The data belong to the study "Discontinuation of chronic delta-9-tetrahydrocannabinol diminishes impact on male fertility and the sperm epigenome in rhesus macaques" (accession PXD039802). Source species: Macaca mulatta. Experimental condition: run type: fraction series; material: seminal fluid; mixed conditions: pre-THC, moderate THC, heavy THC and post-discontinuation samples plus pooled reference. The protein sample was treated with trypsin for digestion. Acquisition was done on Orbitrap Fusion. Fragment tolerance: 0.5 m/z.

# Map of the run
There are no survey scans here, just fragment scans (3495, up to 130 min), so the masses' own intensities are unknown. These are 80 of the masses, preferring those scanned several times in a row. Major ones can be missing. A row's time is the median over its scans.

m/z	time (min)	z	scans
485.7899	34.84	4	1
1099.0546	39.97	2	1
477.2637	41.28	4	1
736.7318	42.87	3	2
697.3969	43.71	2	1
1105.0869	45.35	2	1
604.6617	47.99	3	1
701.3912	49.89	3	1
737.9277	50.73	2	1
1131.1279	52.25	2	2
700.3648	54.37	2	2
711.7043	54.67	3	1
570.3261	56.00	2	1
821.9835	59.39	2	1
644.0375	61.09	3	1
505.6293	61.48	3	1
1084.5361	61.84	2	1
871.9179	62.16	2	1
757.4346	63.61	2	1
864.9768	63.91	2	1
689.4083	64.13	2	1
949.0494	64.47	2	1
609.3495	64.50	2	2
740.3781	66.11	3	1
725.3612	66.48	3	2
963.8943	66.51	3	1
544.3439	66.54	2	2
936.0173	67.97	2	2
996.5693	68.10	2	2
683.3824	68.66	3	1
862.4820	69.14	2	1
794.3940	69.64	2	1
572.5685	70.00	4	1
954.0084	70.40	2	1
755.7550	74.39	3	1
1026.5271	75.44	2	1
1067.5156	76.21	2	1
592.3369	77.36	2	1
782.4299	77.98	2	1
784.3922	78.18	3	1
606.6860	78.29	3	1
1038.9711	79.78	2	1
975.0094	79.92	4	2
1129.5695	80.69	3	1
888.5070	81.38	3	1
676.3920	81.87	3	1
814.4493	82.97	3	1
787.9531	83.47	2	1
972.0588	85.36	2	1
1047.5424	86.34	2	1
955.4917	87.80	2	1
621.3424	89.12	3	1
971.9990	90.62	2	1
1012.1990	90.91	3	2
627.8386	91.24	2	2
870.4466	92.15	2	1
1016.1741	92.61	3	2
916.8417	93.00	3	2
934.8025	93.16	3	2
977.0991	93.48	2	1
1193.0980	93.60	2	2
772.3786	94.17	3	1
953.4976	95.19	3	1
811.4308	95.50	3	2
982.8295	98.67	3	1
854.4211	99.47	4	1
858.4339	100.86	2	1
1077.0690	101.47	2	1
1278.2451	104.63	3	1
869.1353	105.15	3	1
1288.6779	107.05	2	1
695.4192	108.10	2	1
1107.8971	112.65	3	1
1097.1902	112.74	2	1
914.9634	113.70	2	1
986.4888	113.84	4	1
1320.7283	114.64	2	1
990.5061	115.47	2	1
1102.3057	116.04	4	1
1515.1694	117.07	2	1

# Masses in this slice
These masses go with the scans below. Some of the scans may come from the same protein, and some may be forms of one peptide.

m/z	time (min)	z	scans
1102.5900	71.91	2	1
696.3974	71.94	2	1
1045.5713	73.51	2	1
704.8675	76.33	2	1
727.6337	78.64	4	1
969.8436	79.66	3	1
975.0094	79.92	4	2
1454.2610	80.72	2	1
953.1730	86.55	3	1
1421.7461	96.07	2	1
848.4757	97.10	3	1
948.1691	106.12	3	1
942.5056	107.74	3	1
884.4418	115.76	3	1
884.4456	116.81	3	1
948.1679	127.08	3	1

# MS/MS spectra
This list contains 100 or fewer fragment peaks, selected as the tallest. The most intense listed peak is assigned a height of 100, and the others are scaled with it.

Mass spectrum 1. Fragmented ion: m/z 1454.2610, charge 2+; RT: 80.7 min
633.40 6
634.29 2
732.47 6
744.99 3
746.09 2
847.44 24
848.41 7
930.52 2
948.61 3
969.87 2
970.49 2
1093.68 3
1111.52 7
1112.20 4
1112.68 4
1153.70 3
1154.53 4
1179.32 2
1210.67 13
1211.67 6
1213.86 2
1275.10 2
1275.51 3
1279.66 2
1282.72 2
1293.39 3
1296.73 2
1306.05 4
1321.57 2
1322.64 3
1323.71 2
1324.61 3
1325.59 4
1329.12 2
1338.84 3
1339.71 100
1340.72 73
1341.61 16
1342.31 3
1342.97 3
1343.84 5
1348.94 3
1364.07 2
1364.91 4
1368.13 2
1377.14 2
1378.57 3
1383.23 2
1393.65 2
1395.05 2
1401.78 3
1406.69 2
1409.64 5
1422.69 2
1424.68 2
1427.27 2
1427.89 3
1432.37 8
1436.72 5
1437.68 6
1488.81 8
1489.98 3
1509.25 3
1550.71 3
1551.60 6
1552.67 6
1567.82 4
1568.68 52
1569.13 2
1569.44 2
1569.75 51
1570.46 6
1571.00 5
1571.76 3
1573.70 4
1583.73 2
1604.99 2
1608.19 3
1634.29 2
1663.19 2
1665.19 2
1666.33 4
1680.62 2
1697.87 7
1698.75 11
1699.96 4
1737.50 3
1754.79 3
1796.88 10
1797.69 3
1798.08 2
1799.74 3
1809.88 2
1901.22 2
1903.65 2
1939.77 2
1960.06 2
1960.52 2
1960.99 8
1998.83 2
Annotation: 1153.70 (y_7+); 1282.72 (y_8+); 1339.71 (y_9+); 1583.73 (y_11+); 1697.87 (y_12+); 1796.88 (y_13+); 1960.06 (y_14+); 633.40 (b_3+); 732.47 (b_4+); 847.44 (b_5+); 948.61 (b_6+); 1111.52 (b_7+); 1210.67 (b_8+); 1324.61 (b_9+); 1568.68 (b_11+); 1754.79 (b_13+); 1322.64 (y_9-NH3+); 1437.68 (y_10-NH3+); 930.52 (b_6-H2O+); 1093.68 (b_7-H2O+); 1550.71 (b_11-H2O+); 634.29 (b_3+ iso1); 848.41 (b_5+ iso1); 1211.67 (b_8+ iso1); 1323.71 (y_9-NH3+ iso1); 1340.72 (y_9+ iso1); 1797.69 (y_13+ iso1)
Proposed sequence: [TMTpro]-NLTVDTYVNEN[Deamidated]GEK[TMTpro]ITNMSR
Reliability: high

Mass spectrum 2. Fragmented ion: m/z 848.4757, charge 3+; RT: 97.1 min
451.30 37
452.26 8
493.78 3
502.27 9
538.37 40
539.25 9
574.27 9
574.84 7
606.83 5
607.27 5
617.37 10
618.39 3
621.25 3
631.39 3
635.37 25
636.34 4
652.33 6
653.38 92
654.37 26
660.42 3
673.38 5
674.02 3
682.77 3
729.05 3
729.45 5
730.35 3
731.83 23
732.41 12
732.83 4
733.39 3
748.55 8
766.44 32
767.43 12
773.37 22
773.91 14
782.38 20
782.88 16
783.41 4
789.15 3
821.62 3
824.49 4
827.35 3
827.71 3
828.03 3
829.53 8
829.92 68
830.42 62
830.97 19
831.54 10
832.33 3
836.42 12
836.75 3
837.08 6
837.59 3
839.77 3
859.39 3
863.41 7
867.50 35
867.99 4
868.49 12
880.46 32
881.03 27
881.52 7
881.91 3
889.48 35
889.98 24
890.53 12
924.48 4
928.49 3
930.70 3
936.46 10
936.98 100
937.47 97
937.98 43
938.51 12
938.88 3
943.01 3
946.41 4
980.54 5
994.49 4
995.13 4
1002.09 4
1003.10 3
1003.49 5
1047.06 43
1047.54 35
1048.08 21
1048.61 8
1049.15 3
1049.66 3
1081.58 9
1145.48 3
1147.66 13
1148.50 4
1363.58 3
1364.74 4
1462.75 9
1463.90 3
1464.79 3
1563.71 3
Annotation: 451.30 (y_1+); 538.37 (y_2+); 653.38 (y_3+); 766.44 (y_4+); 867.50 (y_5+); 980.54 (y_6+); 1081.58 (y_7+); 748.55 (y_11++); 621.25 (b_3+); 863.41 (b_5+); 1147.66 (b_8+); 574.27 (b_8++); 1462.75 (b_11+); 731.83 (b_11++); 1563.71 (b_12+); 782.38 (b_12++); 889.48 (b_14++); 1003.49 (b_16++); 1047.06 (b_17++); 635.37 (y_3-H2O+); 773.37 (b_12-H2O++); 829.92 (b_13-H2O++); 880.46 (b_14-H2O++); 936.98 (b_15-H2O++); 452.26 (y_1+ iso1); 539.25 (y_2+ iso1); 654.37 (y_3+ iso1); 767.43 (y_4+ iso1); 1148.50 (b_8+ iso1); 1463.90 (b_11+ iso1)
Proposed sequence: [TMTpro]-TSQIQ[Deamidated]GQVSEVTLTLDSK[TMTpro]
Reliability: medium
Could also be: [TMTpro]-TSQ[Deamidated]IQGQVSEVTLTLDSK[TMTpro] (very low); [TMTpro]-TSQIQGQ[Deamidated]VSEVTLTLDSK[TMTpro] (very low)
These differ only in where the modification sits.

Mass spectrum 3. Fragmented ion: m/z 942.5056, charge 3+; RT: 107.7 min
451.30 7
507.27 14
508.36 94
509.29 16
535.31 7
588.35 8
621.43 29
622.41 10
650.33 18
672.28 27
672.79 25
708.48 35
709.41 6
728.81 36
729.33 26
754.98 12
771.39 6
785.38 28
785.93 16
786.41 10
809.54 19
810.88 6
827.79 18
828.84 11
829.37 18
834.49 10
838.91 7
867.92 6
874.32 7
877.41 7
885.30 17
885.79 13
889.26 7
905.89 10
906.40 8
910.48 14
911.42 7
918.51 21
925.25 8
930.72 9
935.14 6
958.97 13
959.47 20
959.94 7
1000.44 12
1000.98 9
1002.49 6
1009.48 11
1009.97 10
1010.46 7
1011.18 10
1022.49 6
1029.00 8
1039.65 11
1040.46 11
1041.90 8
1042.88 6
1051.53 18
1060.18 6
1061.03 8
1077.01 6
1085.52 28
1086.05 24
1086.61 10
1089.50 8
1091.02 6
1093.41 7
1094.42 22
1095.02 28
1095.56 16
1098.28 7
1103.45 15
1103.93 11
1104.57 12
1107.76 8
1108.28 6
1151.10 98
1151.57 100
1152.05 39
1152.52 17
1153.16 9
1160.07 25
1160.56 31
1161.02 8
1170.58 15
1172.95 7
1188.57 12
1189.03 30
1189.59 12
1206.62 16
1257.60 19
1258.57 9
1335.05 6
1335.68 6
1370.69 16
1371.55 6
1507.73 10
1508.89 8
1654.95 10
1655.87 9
Annotation: 451.30 (y_1+); 508.36 (y_2+); 621.43 (y_3+); 708.48 (y_4+); 809.54 (y_5+); 910.48 (y_6+); 1039.65 (y_7+); 1170.58 (y_8+); 1257.60 (y_9+); 1370.69 (y_10+); 810.88 (y_12++); 1061.03 (y_16++); 535.31 (b_2+); 834.49 (b_5+); 728.81 (b_10++); 958.97 (b_14++); 1009.48 (b_15++); 1160.07 (b_18++); 1022.49 (y_7-NH3+); 507.27 (a_2+); 1188.57 (b_8-NH3+ or b_19++); 509.29 (y_2+ iso1); 622.41 (y_3+ iso1); 709.41 (y_4+ iso1); 911.42 (y_6+ iso1); 1258.57 (y_9+ iso1); 1371.55 (y_10+ iso1)
Proposed sequence: [TMTpro]-MVNGQEELHIISMETTSIGK[TMTpro]
Reliability: high

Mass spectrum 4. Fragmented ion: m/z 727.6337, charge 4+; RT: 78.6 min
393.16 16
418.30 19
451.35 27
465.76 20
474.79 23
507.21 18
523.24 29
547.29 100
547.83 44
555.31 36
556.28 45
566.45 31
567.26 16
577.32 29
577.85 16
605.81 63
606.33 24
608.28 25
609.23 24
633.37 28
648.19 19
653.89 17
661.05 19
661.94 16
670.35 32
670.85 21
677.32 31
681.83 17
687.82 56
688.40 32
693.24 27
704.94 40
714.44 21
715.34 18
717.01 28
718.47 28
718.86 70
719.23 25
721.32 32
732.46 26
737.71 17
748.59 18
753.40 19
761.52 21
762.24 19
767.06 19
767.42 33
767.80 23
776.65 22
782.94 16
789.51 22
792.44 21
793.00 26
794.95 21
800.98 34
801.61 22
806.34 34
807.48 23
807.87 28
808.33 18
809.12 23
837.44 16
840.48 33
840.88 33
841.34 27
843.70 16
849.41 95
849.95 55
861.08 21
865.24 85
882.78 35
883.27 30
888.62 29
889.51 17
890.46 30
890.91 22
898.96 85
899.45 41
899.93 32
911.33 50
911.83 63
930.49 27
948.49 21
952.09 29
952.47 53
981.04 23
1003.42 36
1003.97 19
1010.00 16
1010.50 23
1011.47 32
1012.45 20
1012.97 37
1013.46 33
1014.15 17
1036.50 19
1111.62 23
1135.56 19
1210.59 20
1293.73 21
The same neutral mass as scan 1, at another charge, but 2 min earlier. Recurring here: that scan's b_3+, b_4+, b_6+, b_7+ and b_8+.
Annotation: 393.16 (y_3+); 507.21 (y_4+); 608.28 (y_5+); 721.32 (y_6+); 792.44 (y_11++); 849.41 (y_12++); 898.96 (y_13++); 687.82 (y_15+++); 633.37 (b_3+); 732.46 (b_4+); 948.49 (b_6+); 1111.62 (b_7+); 1210.59 (b_8+); 714.44 (b_4-H2O+); 930.49 (b_6-H2O+)
Proposed sequence: [TMTpro]-NLTVDTYVNEN[Deamidated]GEK[TMTpro]ITNMSR
Reliability: fairly high

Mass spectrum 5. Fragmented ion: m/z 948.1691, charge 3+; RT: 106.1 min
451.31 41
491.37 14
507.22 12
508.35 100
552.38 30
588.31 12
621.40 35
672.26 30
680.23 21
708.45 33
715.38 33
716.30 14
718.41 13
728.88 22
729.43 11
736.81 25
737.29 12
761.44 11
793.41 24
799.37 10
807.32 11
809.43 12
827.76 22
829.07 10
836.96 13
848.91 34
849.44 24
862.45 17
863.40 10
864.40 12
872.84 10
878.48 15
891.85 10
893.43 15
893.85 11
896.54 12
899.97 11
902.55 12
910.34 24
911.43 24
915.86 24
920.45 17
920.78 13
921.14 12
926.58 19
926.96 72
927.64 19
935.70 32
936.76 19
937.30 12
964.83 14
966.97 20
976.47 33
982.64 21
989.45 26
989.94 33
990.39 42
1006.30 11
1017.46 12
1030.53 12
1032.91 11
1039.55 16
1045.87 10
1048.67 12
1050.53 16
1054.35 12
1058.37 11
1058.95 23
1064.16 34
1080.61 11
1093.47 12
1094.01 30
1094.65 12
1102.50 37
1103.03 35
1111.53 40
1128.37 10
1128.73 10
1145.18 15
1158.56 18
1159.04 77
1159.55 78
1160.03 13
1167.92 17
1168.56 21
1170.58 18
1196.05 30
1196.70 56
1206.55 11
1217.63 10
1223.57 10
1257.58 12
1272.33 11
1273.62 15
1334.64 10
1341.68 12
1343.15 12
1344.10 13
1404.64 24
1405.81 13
Against scan 3, the neutral mass is about 16.99 Da heavier. Recurring here: that scan's y_1+, y_2+, y_3+, y_4+, y_5+, y_7+, y_8+ and y_9+. Moved by the same mass, divided by the ion's charge: scan 3's b_10++ to 736.81, b_14++ to 966.97.
Annotation: 451.31 (y_1+); 508.35 (y_2+); 621.40 (y_3+); 708.45 (y_4+); 809.43 (y_5+); 1039.55 (y_7+); 1170.58 (y_8+); 1257.58 (y_9+); 736.81 (b_10++); 793.41 (b_11++); 836.96 (b_12++); 902.55 (b_13++); 966.97 (b_14++); 1017.46 (b_15++); 1111.53 (b_17++); 1102.50 (b_17-H2O++); 1159.04 (b_18-H2O++)
Proposed sequence: [TMTpro]-M[Oxidation]VN[Deamidated]GQEELHIISMETTSIGK[TMTpro]
Reliability: medium
Could also be: [TMTpro]-MVNGQ[Deamidated]EELHIISM[Oxidation]ETTSIGK[TMTpro] (very low); [TMTpro]-M[Oxidation]VNGQ[Deamidated]EELHIISMETTSIGK[TMTpro] (very low)
These differ only in where the modification sits.

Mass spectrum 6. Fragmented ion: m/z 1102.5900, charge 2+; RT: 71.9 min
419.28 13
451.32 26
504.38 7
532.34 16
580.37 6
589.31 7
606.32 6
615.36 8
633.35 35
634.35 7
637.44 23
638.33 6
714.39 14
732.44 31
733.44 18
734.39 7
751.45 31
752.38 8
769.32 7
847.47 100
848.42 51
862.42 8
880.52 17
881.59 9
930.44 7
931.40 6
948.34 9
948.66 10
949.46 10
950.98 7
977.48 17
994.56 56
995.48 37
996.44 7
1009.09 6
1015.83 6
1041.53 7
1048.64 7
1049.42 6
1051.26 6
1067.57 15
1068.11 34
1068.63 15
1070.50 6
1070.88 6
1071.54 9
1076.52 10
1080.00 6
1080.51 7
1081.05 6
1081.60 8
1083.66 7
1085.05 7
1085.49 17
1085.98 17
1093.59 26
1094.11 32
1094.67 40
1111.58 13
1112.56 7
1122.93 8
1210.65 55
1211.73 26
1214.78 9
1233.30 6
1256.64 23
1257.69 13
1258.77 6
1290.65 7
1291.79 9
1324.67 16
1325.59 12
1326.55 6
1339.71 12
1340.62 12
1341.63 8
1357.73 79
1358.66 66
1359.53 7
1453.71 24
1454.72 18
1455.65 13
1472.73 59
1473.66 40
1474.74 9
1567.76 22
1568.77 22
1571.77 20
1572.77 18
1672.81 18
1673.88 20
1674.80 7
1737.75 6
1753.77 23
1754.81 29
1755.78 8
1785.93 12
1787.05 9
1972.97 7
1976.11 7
Against scan 4, this peptide measures about 703.34 Da lighter. Shared peaks include that scan's b_3+, b_4+, b_6+, b_7+ and b_8+.
Annotation: 451.32 (y_1+); 580.37 (y_2+); 637.44 (y_3+); 751.45 (y_4+); 880.52 (y_5+); 994.56 (y_6+); 1256.64 (y_8+); 1357.73 (y_9+); 1472.73 (y_10+); 1571.77 (y_11+); 1672.81 (y_12+); 1785.93 (y_13+); 419.28 (b_1+); 532.34 (b_2+); 633.35 (b_3+); 732.44 (b_4+); 847.47 (b_5+); 948.66 (b_6+); 1111.58 (b_7+); 1210.65 (b_8+); 1324.67 (b_9+); 1453.71 (b_10+); 1567.76 (b_11+); 1753.77 (b_13+); 862.42 (y_5-H2O+); 977.48 (y_6-NH3+); 1076.52 (y_7-NH3+); 1339.71 (y_9-H2O+); 615.36 (b_3-H2O+); 714.39 (b_4-H2O+); 930.44 (b_6-H2O+); 504.38 (a_2+); 1083.66 (a_7+); 634.35 (b_3+ iso1); 638.33 (y_3+ iso1); 752.38 (y_4+ iso1); 848.42 (b_5+ iso1); 881.59 (y_5+ iso1); 995.48 (y_6+ iso1); 1112.56 (b_7+ iso1); 1211.73 (b_8+ iso1); 1257.69 (y_8+ iso1); 1325.59 (b_9+ iso1); 1358.66 (y_9+ iso1); 1473.66 (y_10+ iso1); 1568.77 (b_11+ iso1); 1572.77 (y_11+ iso1); 1673.88 (y_12+ iso1); 1754.81 (b_13+ iso1); 1787.05 (y_13+ iso1)
Proposed sequence: [TMTpro]-NLTVDTYVNENGEK[TMTpro]
Reliability: high

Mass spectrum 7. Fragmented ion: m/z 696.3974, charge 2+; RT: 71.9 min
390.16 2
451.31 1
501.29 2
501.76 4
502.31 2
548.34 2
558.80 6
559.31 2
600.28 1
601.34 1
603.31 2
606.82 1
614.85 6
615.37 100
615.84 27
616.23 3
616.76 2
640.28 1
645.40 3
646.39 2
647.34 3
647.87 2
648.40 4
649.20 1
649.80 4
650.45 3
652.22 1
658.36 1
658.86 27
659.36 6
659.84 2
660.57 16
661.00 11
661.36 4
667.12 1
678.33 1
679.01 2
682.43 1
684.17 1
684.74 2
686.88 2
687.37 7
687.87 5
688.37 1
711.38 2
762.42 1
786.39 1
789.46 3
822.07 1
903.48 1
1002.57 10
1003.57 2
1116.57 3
Annotation: 390.16 (y_4+); 548.34 (b_3+); 661.36 (b_4+); 789.46 (b_5+); 1002.57 (b_7+); 1116.57 (b_8+); 687.37 (parent-H2O++); 1003.57 (b_7+ iso1)
Proposed sequence: [TMTpro]-TAALQNVNISG
Reliability: fairly high

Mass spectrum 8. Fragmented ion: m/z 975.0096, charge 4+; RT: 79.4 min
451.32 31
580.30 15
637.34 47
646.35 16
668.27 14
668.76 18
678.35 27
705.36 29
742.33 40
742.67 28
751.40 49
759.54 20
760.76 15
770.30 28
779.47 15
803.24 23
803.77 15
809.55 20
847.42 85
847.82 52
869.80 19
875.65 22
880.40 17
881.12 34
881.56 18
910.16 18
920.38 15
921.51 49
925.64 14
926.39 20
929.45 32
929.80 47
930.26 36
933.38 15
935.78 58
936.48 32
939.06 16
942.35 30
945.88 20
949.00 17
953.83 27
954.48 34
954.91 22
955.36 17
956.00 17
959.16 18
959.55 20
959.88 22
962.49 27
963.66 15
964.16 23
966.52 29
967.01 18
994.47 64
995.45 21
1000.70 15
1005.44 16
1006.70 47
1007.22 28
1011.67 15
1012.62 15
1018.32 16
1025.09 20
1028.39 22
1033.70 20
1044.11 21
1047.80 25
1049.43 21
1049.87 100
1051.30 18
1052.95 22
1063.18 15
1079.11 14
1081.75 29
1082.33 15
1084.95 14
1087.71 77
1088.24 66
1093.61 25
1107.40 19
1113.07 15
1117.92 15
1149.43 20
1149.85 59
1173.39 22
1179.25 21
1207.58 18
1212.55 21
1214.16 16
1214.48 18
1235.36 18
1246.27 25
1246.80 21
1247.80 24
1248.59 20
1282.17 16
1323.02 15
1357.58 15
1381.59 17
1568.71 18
Relative to scan 6, the neutral mass is about 1692.84 Da heavier. Shared peaks include scan 6's y_1+, y_2+, y_3+, y_4+, y_5+, y_6+ and y_9+.
Annotation: 451.32 (y_1+); 580.30 (y_2+); 637.34 (y_3+); 751.40 (y_4+); 880.40 (y_5+); 994.47 (y_6+); 1093.61 (y_7+); 1357.58 (y_9+); 925.64 (b_6+); 1012.62 (b_7+); 668.27 (b_10++); 1113.07 (b_15++); 742.33 (b_15+++); 847.42 (b_18+++); 881.12 (b_19+++); 935.78 (b_20+++); 1006.70 (b_22+++); 1049.87 (b_23+++); 1087.71 (b_24+++); 1149.85 (b_26+++); 995.45 (y_6+ iso1)
Proposed sequence: [TMTpro]-SVTAFDSAHDTEK[TMTpro]NLTVDTYVNENGEK[TMTpro]
Reliability: high

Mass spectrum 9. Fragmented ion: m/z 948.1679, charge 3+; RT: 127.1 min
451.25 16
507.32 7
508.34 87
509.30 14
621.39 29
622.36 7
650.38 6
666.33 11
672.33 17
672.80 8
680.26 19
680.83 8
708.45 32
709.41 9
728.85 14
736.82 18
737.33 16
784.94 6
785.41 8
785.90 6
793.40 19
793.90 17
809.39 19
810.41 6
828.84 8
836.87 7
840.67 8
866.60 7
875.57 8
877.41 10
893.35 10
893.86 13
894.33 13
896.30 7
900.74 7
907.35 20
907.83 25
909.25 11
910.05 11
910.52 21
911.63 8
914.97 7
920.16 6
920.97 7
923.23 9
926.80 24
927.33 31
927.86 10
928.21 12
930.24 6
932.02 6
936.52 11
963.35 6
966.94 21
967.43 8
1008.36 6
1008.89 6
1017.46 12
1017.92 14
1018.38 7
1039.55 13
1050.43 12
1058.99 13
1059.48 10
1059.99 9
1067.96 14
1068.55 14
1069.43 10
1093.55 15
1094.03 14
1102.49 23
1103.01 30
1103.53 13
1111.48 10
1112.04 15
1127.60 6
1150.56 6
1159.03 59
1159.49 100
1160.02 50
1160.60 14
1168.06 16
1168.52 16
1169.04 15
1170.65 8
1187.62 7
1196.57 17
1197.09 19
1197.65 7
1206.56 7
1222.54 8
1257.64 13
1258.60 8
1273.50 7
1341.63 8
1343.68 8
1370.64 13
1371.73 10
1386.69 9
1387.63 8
Relative to scan 3, the neutral mass is about 16.99 Da heavier. The peaks in common include scan 3's b_10++, y_1+, y_2+, y_3+, y_4+, y_5+, y_6+ and y_7+. Shifted by that mass, divided by the ion's charge: that scan's b_15++ to 1017.92.
Annotation: 451.25 (y_1+); 508.34 (y_2+); 621.39 (y_3+); 708.45 (y_4+); 809.39 (y_5+); 910.52 (y_6+); 1039.55 (y_7+); 1273.50 (y_9+); 1386.69 (y_10+); 875.57 (y_13++); 650.38 (b_3+); 1093.55 (b_7+); 1206.56 (b_8+); 1343.68 (b_9+); 672.33 (b_9++); 728.85 (b_10++); 785.41 (b_11++); 828.84 (b_12++); 966.94 (b_14++); 1017.92 (b_15++); 1067.96 (b_16++); 1111.48 (b_17++); 1168.06 (b_18++); 1196.57 (b_19++); 866.60 (y_13-H2O++); 1159.03 (b_18-H2O++); 1187.62 (b_19-H2O++); 507.32 (a_2+); 1103.01 (b_17-H2O++ or b_17-NH3++); 509.30 (y_2+ iso1); 709.41 (y_4+ iso1); 810.41 (y_5+ iso1); 911.63 (y_6+ iso1); 1387.63 (y_10+ iso1)
Proposed sequence: [TMTpro]-MVN[Deamidated]GQEELHIISM[Oxidation]ETTSIGK[TMTpro]
Reliability: medium
Could also be: [TMTpro]-M[Oxidation]VN[Deamidated]GQEELHIISMETTSIGK[TMTpro] (very low)
These differ only in where the modification sits.

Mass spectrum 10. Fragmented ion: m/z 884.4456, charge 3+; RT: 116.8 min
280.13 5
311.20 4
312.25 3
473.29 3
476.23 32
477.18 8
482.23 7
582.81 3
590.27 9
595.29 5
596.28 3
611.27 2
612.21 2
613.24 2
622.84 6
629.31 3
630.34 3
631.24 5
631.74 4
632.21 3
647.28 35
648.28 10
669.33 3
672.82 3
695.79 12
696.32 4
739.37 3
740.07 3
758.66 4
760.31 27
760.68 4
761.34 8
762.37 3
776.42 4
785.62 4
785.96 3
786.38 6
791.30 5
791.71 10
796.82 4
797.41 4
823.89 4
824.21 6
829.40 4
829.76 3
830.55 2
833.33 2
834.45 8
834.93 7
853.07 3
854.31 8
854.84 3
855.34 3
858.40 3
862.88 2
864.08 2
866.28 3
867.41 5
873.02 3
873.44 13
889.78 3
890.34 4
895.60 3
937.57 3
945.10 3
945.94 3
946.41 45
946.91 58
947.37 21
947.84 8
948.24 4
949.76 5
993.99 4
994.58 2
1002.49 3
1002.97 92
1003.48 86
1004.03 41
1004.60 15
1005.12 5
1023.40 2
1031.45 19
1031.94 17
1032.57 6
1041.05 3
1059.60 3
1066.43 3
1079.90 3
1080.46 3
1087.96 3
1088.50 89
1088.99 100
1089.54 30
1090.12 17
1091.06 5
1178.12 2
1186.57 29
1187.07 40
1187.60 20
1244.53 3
Annotation: 280.13 (y_2+); 476.23 (y_4+); 590.27 (y_5+); 647.28 (y_6+); 760.31 (y_7+); 873.44 (y_8+); 695.79 (b_9++); 739.37 (b_10++); 796.82 (b_11++); 854.31 (b_12++); 946.91 (b_14++); 1002.97 (b_15++); 1031.45 (b_16++); 1088.99 (b_17++); 1187.07 (b_19++); 629.31 (y_6-H2O+); 477.18 (y_4+ iso1); 648.28 (y_6+ iso1)
Proposed sequence: [TMTpro]-ENFLHMSVQSDDALLGNPVNF
Reliability: high

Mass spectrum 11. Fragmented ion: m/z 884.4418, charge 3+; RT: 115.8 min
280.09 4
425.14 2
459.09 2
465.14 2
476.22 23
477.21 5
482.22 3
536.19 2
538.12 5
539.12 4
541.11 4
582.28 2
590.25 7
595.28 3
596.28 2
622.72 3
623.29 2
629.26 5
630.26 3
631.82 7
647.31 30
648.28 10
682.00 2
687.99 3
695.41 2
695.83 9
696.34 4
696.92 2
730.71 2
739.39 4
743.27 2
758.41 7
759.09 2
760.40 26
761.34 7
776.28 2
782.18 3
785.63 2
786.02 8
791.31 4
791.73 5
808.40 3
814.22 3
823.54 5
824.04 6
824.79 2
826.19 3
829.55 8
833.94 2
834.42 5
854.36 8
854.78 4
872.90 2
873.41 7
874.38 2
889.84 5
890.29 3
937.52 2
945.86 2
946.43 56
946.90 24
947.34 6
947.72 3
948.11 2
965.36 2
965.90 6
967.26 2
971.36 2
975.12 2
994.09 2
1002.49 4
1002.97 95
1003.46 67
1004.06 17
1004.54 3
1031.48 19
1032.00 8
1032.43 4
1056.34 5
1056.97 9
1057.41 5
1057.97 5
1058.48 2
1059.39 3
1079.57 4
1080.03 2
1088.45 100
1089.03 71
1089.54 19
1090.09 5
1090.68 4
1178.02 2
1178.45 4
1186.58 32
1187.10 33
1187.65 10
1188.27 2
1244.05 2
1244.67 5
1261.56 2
The same precursor as scan 10. Shared peaks include that scan's b_16++, b_19++, y_2+, y_4+, y_5+, y_6+, y_7+ and y_8+.
Annotation: 280.09 (y_2+); 476.22 (y_4+); 590.25 (y_5+); 647.31 (y_6+); 760.40 (y_7+); 873.41 (y_8+); 1261.56 (y_12+); 808.40 (b_4+); 695.83 (b_9++); 739.39 (b_10++); 854.36 (b_12++); 946.43 (b_14++); 1002.97 (b_15++); 1031.48 (b_16++); 1088.45 (b_17++); 1187.10 (b_19++); 629.26 (y_6-H2O+); 477.21 (y_4+ iso1); 648.28 (y_6+ iso1); 761.34 (y_7+ iso1); 874.38 (y_8+ iso1)
Proposed sequence: [TMTpro]-ENFLHMSVQSDDALLGNPVNF
Reliability: high

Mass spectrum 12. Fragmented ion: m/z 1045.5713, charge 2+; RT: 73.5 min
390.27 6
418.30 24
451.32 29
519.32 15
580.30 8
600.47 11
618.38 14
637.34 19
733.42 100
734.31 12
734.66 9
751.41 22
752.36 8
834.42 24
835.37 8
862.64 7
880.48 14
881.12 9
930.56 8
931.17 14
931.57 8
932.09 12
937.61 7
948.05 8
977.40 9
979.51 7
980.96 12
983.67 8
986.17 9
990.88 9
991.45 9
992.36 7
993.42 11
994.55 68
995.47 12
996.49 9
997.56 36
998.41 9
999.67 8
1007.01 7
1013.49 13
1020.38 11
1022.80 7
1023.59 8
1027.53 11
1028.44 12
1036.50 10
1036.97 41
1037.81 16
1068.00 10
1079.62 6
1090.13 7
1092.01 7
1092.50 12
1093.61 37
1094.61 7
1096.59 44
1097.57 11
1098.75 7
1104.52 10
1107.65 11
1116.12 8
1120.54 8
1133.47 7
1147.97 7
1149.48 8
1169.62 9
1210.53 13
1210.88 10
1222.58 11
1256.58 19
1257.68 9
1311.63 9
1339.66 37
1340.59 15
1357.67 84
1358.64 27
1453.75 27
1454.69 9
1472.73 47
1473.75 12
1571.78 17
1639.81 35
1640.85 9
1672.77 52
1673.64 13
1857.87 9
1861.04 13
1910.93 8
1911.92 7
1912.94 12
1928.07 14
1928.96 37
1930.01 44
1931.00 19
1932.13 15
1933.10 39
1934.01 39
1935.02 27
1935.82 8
Against scan 6, the neutral mass is about 114.04 Da lighter. Recurring here: that scan's y_4+, y_5+, y_6+, y_8+, y_9+, y_10+, y_11+ and y_12+. Shifted by that mass: that scan's b_2+ to 418.30 (b_1+ here), b_3+ to 519.32 (b_2+ here), b_4+ to 618.38 (b_3+ here), b_5+ to 733.42 (b_4+ here), b_6+ to 834.42 (b_5+ here).
Annotation: 451.32 (y_1+); 580.30 (y_2+); 637.34 (y_3+); 751.41 (y_4+); 880.48 (y_5+); 994.55 (y_6+); 1093.61 (y_7+); 1256.58 (y_8+); 1357.67 (y_9+); 1472.73 (y_10+); 1571.78 (y_11+); 1672.77 (y_12+); 418.30 (b_1+); 519.32 (b_2+); 618.38 (b_3+); 733.42 (b_4+); 834.42 (b_5+); 997.56 (b_6+); 1096.59 (b_7+); 1210.53 (b_8+); 1339.66 (b_9+); 1453.75 (b_10+); 1639.81 (b_12+); 600.47 (b_3-H2O+); 979.51 (b_6-H2O+); 1079.62 (b_7-NH3+); 390.27 (a_1+); 1036.97 (parent-H2O++); 734.31 (b_4+ iso1); 752.36 (y_4+ iso1); 835.37 (b_5+ iso1); 995.47 (y_6+ iso1); 998.41 (b_6+ iso1); 1094.61 (y_7+ iso1); 1097.57 (b_7+ iso1); 1257.68 (y_8+ iso1); 1340.59 (b_9+ iso1); 1358.64 (y_9+ iso1); 1473.75 (y_10+ iso1); 1640.85 (b_12+ iso1); 1673.64 (y_12+ iso1)
Proposed sequence: [TMTpro]-LTVDTYVNENGEK[TMTpro]
Reliability: high

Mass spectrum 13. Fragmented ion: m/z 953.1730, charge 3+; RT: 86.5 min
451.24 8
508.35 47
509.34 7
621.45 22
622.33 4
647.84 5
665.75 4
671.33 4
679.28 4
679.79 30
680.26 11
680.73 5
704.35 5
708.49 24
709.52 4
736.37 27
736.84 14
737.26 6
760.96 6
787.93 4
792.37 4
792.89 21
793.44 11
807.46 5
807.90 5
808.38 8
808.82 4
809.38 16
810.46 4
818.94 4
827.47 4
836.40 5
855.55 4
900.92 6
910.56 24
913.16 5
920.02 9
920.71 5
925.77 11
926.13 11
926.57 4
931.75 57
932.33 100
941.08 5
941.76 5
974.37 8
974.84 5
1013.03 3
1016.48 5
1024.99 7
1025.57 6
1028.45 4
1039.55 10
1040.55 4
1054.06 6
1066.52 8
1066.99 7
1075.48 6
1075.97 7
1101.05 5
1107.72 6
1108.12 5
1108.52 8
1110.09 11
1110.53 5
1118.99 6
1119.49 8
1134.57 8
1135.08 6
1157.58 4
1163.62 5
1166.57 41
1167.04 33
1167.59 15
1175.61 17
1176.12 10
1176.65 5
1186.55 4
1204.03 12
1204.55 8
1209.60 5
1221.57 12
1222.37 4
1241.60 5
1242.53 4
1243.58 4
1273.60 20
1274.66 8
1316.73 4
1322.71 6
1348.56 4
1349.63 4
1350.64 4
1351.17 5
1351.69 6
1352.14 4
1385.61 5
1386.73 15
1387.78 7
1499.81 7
Against scan 3, this peptide measures about 32.00 Da heavier. Recurring here: scan 3's y_1+, y_2+, y_3+, y_4+, y_5+, y_6+ and y_7+. Moved by the same mass, divided by the ion's charge: scan 3's b_15++ to 1024.99, b_18++ to 1175.61.
Annotation: 451.24 (y_1+); 508.35 (y_2+); 621.45 (y_3+); 708.49 (y_4+); 809.38 (y_5+); 910.56 (y_6+); 1039.55 (y_7+); 1186.55 (y_8+); 1273.60 (y_9+); 1386.73 (y_10+); 1499.81 (y_11+); 818.94 (y_12++); 1108.52 (b_7+); 1221.57 (b_8+); 679.79 (b_9++); 736.37 (b_10++); 792.89 (b_11++); 836.40 (b_12++); 974.37 (b_14++); 1024.99 (b_15++); 1075.48 (b_16++); 1118.99 (b_17++); 1175.61 (b_18++); 704.35 (b_4-H2O+); 1110.09 (b_17-H2O++); 1166.57 (b_18-H2O++); 1204.03 (b_19++ or y_19++); 509.34 (y_2+ iso1); 622.33 (y_3+ iso1); 709.52 (y_4+ iso1); 810.46 (y_5+ iso1); 1040.55 (y_7+ iso1); 1274.66 (y_9+ iso1); 1387.78 (y_10+ iso1)
Proposed sequence: [TMTpro]-M[Oxidation]VNGQEELHIISM[Oxidation]ETTSIGK[TMTpro]
Reliability: high

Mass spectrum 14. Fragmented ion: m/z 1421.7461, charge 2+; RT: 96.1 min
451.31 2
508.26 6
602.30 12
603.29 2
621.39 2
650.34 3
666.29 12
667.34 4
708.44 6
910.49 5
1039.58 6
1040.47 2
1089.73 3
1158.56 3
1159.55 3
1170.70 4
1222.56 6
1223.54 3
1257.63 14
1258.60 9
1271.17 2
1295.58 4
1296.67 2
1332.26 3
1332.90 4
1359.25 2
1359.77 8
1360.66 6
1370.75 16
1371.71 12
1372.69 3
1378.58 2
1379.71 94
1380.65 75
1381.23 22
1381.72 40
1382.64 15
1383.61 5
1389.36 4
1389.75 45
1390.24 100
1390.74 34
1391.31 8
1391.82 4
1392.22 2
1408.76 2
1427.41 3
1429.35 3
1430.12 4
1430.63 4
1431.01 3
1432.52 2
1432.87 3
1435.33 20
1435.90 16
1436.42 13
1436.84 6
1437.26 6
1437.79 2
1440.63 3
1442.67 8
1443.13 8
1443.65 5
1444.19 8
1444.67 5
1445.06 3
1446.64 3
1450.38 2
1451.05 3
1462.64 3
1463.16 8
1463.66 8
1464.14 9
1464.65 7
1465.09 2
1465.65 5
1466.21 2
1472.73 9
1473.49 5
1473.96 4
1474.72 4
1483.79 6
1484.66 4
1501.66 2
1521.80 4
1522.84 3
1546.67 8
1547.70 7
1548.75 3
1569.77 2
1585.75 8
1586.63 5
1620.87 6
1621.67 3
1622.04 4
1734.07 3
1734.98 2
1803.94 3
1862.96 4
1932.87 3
Relative to scan 13, the neutral mass is about 15.02 Da lighter. The peaks in common include that scan's y_1+, y_2+, y_3+, y_4+, y_6+ and y_7+.
Annotation: 451.31 (y_1+); 508.26 (y_2+); 621.39 (y_3+); 708.44 (y_4+); 910.49 (y_6+); 1039.58 (y_7+); 1170.70 (y_8+); 1257.63 (y_9+); 1370.75 (y_10+); 1483.79 (y_11+); 1620.87 (y_12+); 1734.07 (y_13+); 1862.96 (y_14+); 666.29 (b_3+); 1222.56 (b_8+); 1359.77 (b_9+); 1472.73 (b_10+); 1585.75 (b_11+); 1803.94 (b_13+); 1932.87 (b_14+); 667.34 (b_3+ iso1); 1040.47 (y_7+ iso1); 1223.54 (b_8+ iso1); 1258.60 (y_9+ iso1); 1360.66 (b_9+ iso1); 1371.71 (y_10+ iso1); 1484.66 (y_11+ iso1); 1586.63 (b_11+ iso1); 1621.67 (y_12+ iso1); 1734.98 (y_13+ iso1)
Proposed sequence: [TMTpro]-M[Oxidation]VN[Deamidated]GQEELHIISMETTSIGK[TMTpro]
Reliability: fairly high

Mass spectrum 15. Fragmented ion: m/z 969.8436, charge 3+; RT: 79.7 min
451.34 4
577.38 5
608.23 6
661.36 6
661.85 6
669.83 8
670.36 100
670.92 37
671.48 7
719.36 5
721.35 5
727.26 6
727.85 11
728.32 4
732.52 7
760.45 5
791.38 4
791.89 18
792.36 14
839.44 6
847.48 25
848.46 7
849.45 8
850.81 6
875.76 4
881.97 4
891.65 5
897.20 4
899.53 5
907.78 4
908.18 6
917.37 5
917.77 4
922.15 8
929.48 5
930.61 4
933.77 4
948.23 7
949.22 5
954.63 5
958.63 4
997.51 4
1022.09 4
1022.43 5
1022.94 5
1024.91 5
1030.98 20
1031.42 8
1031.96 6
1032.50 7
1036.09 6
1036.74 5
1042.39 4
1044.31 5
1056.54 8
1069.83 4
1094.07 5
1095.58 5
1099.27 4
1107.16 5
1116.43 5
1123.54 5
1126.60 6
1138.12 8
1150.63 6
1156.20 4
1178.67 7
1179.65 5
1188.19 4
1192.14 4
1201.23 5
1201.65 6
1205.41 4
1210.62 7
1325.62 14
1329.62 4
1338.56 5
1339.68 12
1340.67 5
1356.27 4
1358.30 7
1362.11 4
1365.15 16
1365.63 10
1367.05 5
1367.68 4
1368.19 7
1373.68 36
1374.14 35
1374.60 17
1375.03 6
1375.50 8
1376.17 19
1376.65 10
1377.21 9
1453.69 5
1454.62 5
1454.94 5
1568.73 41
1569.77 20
The same neutral mass as scan 1, in a different charge state. Shared peaks include scan 1's b_4+, b_5+, b_8+, b_11+ and y_9+.
Annotation: 608.23 (y_5+); 721.35 (y_6+); 1339.68 (y_9+); 670.36 (y_9++); 1454.62 (y_10+); 792.36 (y_11++); 849.45 (y_12++); 1030.98 (y_15++); 1138.12 (y_17++); 732.52 (b_4+); 847.48 (b_5+); 1210.62 (b_8+); 1453.69 (b_10+); 1568.73 (b_11+); 727.85 (y_10++ or b_10++); 848.46 (b_5+ iso1); 1340.67 (y_9+ iso1); 1569.77 (b_11+ iso1)
Proposed sequence: [TMTpro]-NLTVDTYVNEN[Deamidated]GEK[TMTpro]ITNMSR
Reliability: medium
Could also be: [TMTpro]-NLTVDTYVN[Deamidated]ENGEK[TMTpro]ITNMSR (very low)
These differ only in where the modification sits.

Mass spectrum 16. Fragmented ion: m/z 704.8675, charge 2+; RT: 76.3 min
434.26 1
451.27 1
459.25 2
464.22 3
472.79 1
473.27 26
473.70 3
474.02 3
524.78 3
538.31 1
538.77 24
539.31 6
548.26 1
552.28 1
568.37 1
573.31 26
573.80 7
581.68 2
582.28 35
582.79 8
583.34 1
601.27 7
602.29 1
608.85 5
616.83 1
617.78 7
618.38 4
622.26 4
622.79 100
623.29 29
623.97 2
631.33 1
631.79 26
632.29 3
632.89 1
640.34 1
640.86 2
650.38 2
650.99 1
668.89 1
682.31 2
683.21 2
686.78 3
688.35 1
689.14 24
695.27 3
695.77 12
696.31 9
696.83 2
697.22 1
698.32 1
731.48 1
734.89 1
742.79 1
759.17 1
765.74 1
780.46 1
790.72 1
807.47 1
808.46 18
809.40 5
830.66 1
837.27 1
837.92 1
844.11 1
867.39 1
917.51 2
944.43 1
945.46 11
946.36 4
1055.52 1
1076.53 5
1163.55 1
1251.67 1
Annotation: 464.22 (y_4+); 601.27 (y_5+); 695.27 (b_3+); 808.46 (b_4+); 945.46 (b_5+); 473.27 (b_5++); 1076.53 (b_6+); 538.77 (b_6++); 582.28 (b_7++); 631.79 (b_8++); 573.31 (b_7-H2O++); 622.79 (b_8-H2O++); 695.77 (parent-H2O++); 602.29 (y_5+ iso1); 809.40 (b_4+ iso1); 946.36 (b_5+ iso1)
Proposed sequence: [TMTpro]-ENFLHMSVQ
Reliability: high

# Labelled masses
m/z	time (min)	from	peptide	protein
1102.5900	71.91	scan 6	[TMTpro]-NLTVDTYVNENGEK[TMTpro]	TGM4
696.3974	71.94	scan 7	[TMTpro]-TAALQNVNISG	TGM4
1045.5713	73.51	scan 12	[TMTpro]-LTVDTYVNENGEK[TMTpro]	TGM4
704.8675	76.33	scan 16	[TMTpro]-ENFLHMSVQ	TGM4
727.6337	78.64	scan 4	[TMTpro]-NLTVDTYVNEN[Deamidated]GEK[TMTpro]ITNMSR	TGM4
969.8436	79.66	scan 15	[TMTpro]-NLTVDTYVNEN[Deamidated]GEK[TMTpro]ITNMSR (site uncertain)	TGM4
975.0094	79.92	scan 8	[TMTpro]-SVTAFDSAHDTEK[TMTpro]NLTVDTYVNENGEK[TMTpro]	TGM4
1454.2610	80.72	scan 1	[TMTpro]-NLTVDTYVNEN[Deamidated]GEK[TMTpro]ITNMSR	TGM4
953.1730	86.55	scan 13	[TMTpro]-M[Oxidation]VNGQEELHIISM[Oxidation]ETTSIGK[TMTpro]	TGM4
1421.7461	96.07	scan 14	[TMTpro]-M[Oxidation]VN[Deamidated]GQEELHIISMETTSIGK[TMTpro]	TGM4
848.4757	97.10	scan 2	[TMTpro]-TSQIQ[Deamidated]GQVSEVTLTLDSK[TMTpro] (site uncertain)	TGM4
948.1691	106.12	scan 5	[TMTpro]-M[Oxidation]VN[Deamidated]GQEELHIISMETTSIGK[TMTpro] (site uncertain)	TGM4
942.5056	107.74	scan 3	[TMTpro]-MVNGQEELHIISMETTSIGK[TMTpro]	TGM4
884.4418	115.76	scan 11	[TMTpro]-ENFLHMSVQSDDALLGNPVNF	TGM4
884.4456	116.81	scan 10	[TMTpro]-ENFLHMSVQSDDALLGNPVNF	TGM4
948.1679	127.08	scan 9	[TMTpro]-MVN[Deamidated]GQEELHIISM[Oxidation]ETTSIGK[TMTpro] (site uncertain)	TGM4

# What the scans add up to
- Scans 1, 2, 3, 4, 5, 6, 7, 8, 9, 10, 11, 12, 13, 14, 15 and 16: 9 peptides of Protein-glutamine gamma-glutamyltransferase 4 (TGM4, A0A5F8AHV0). These scans cover residues 288-320, 400-419, 470-490, 498-508 and 529-546 of its 684 residues.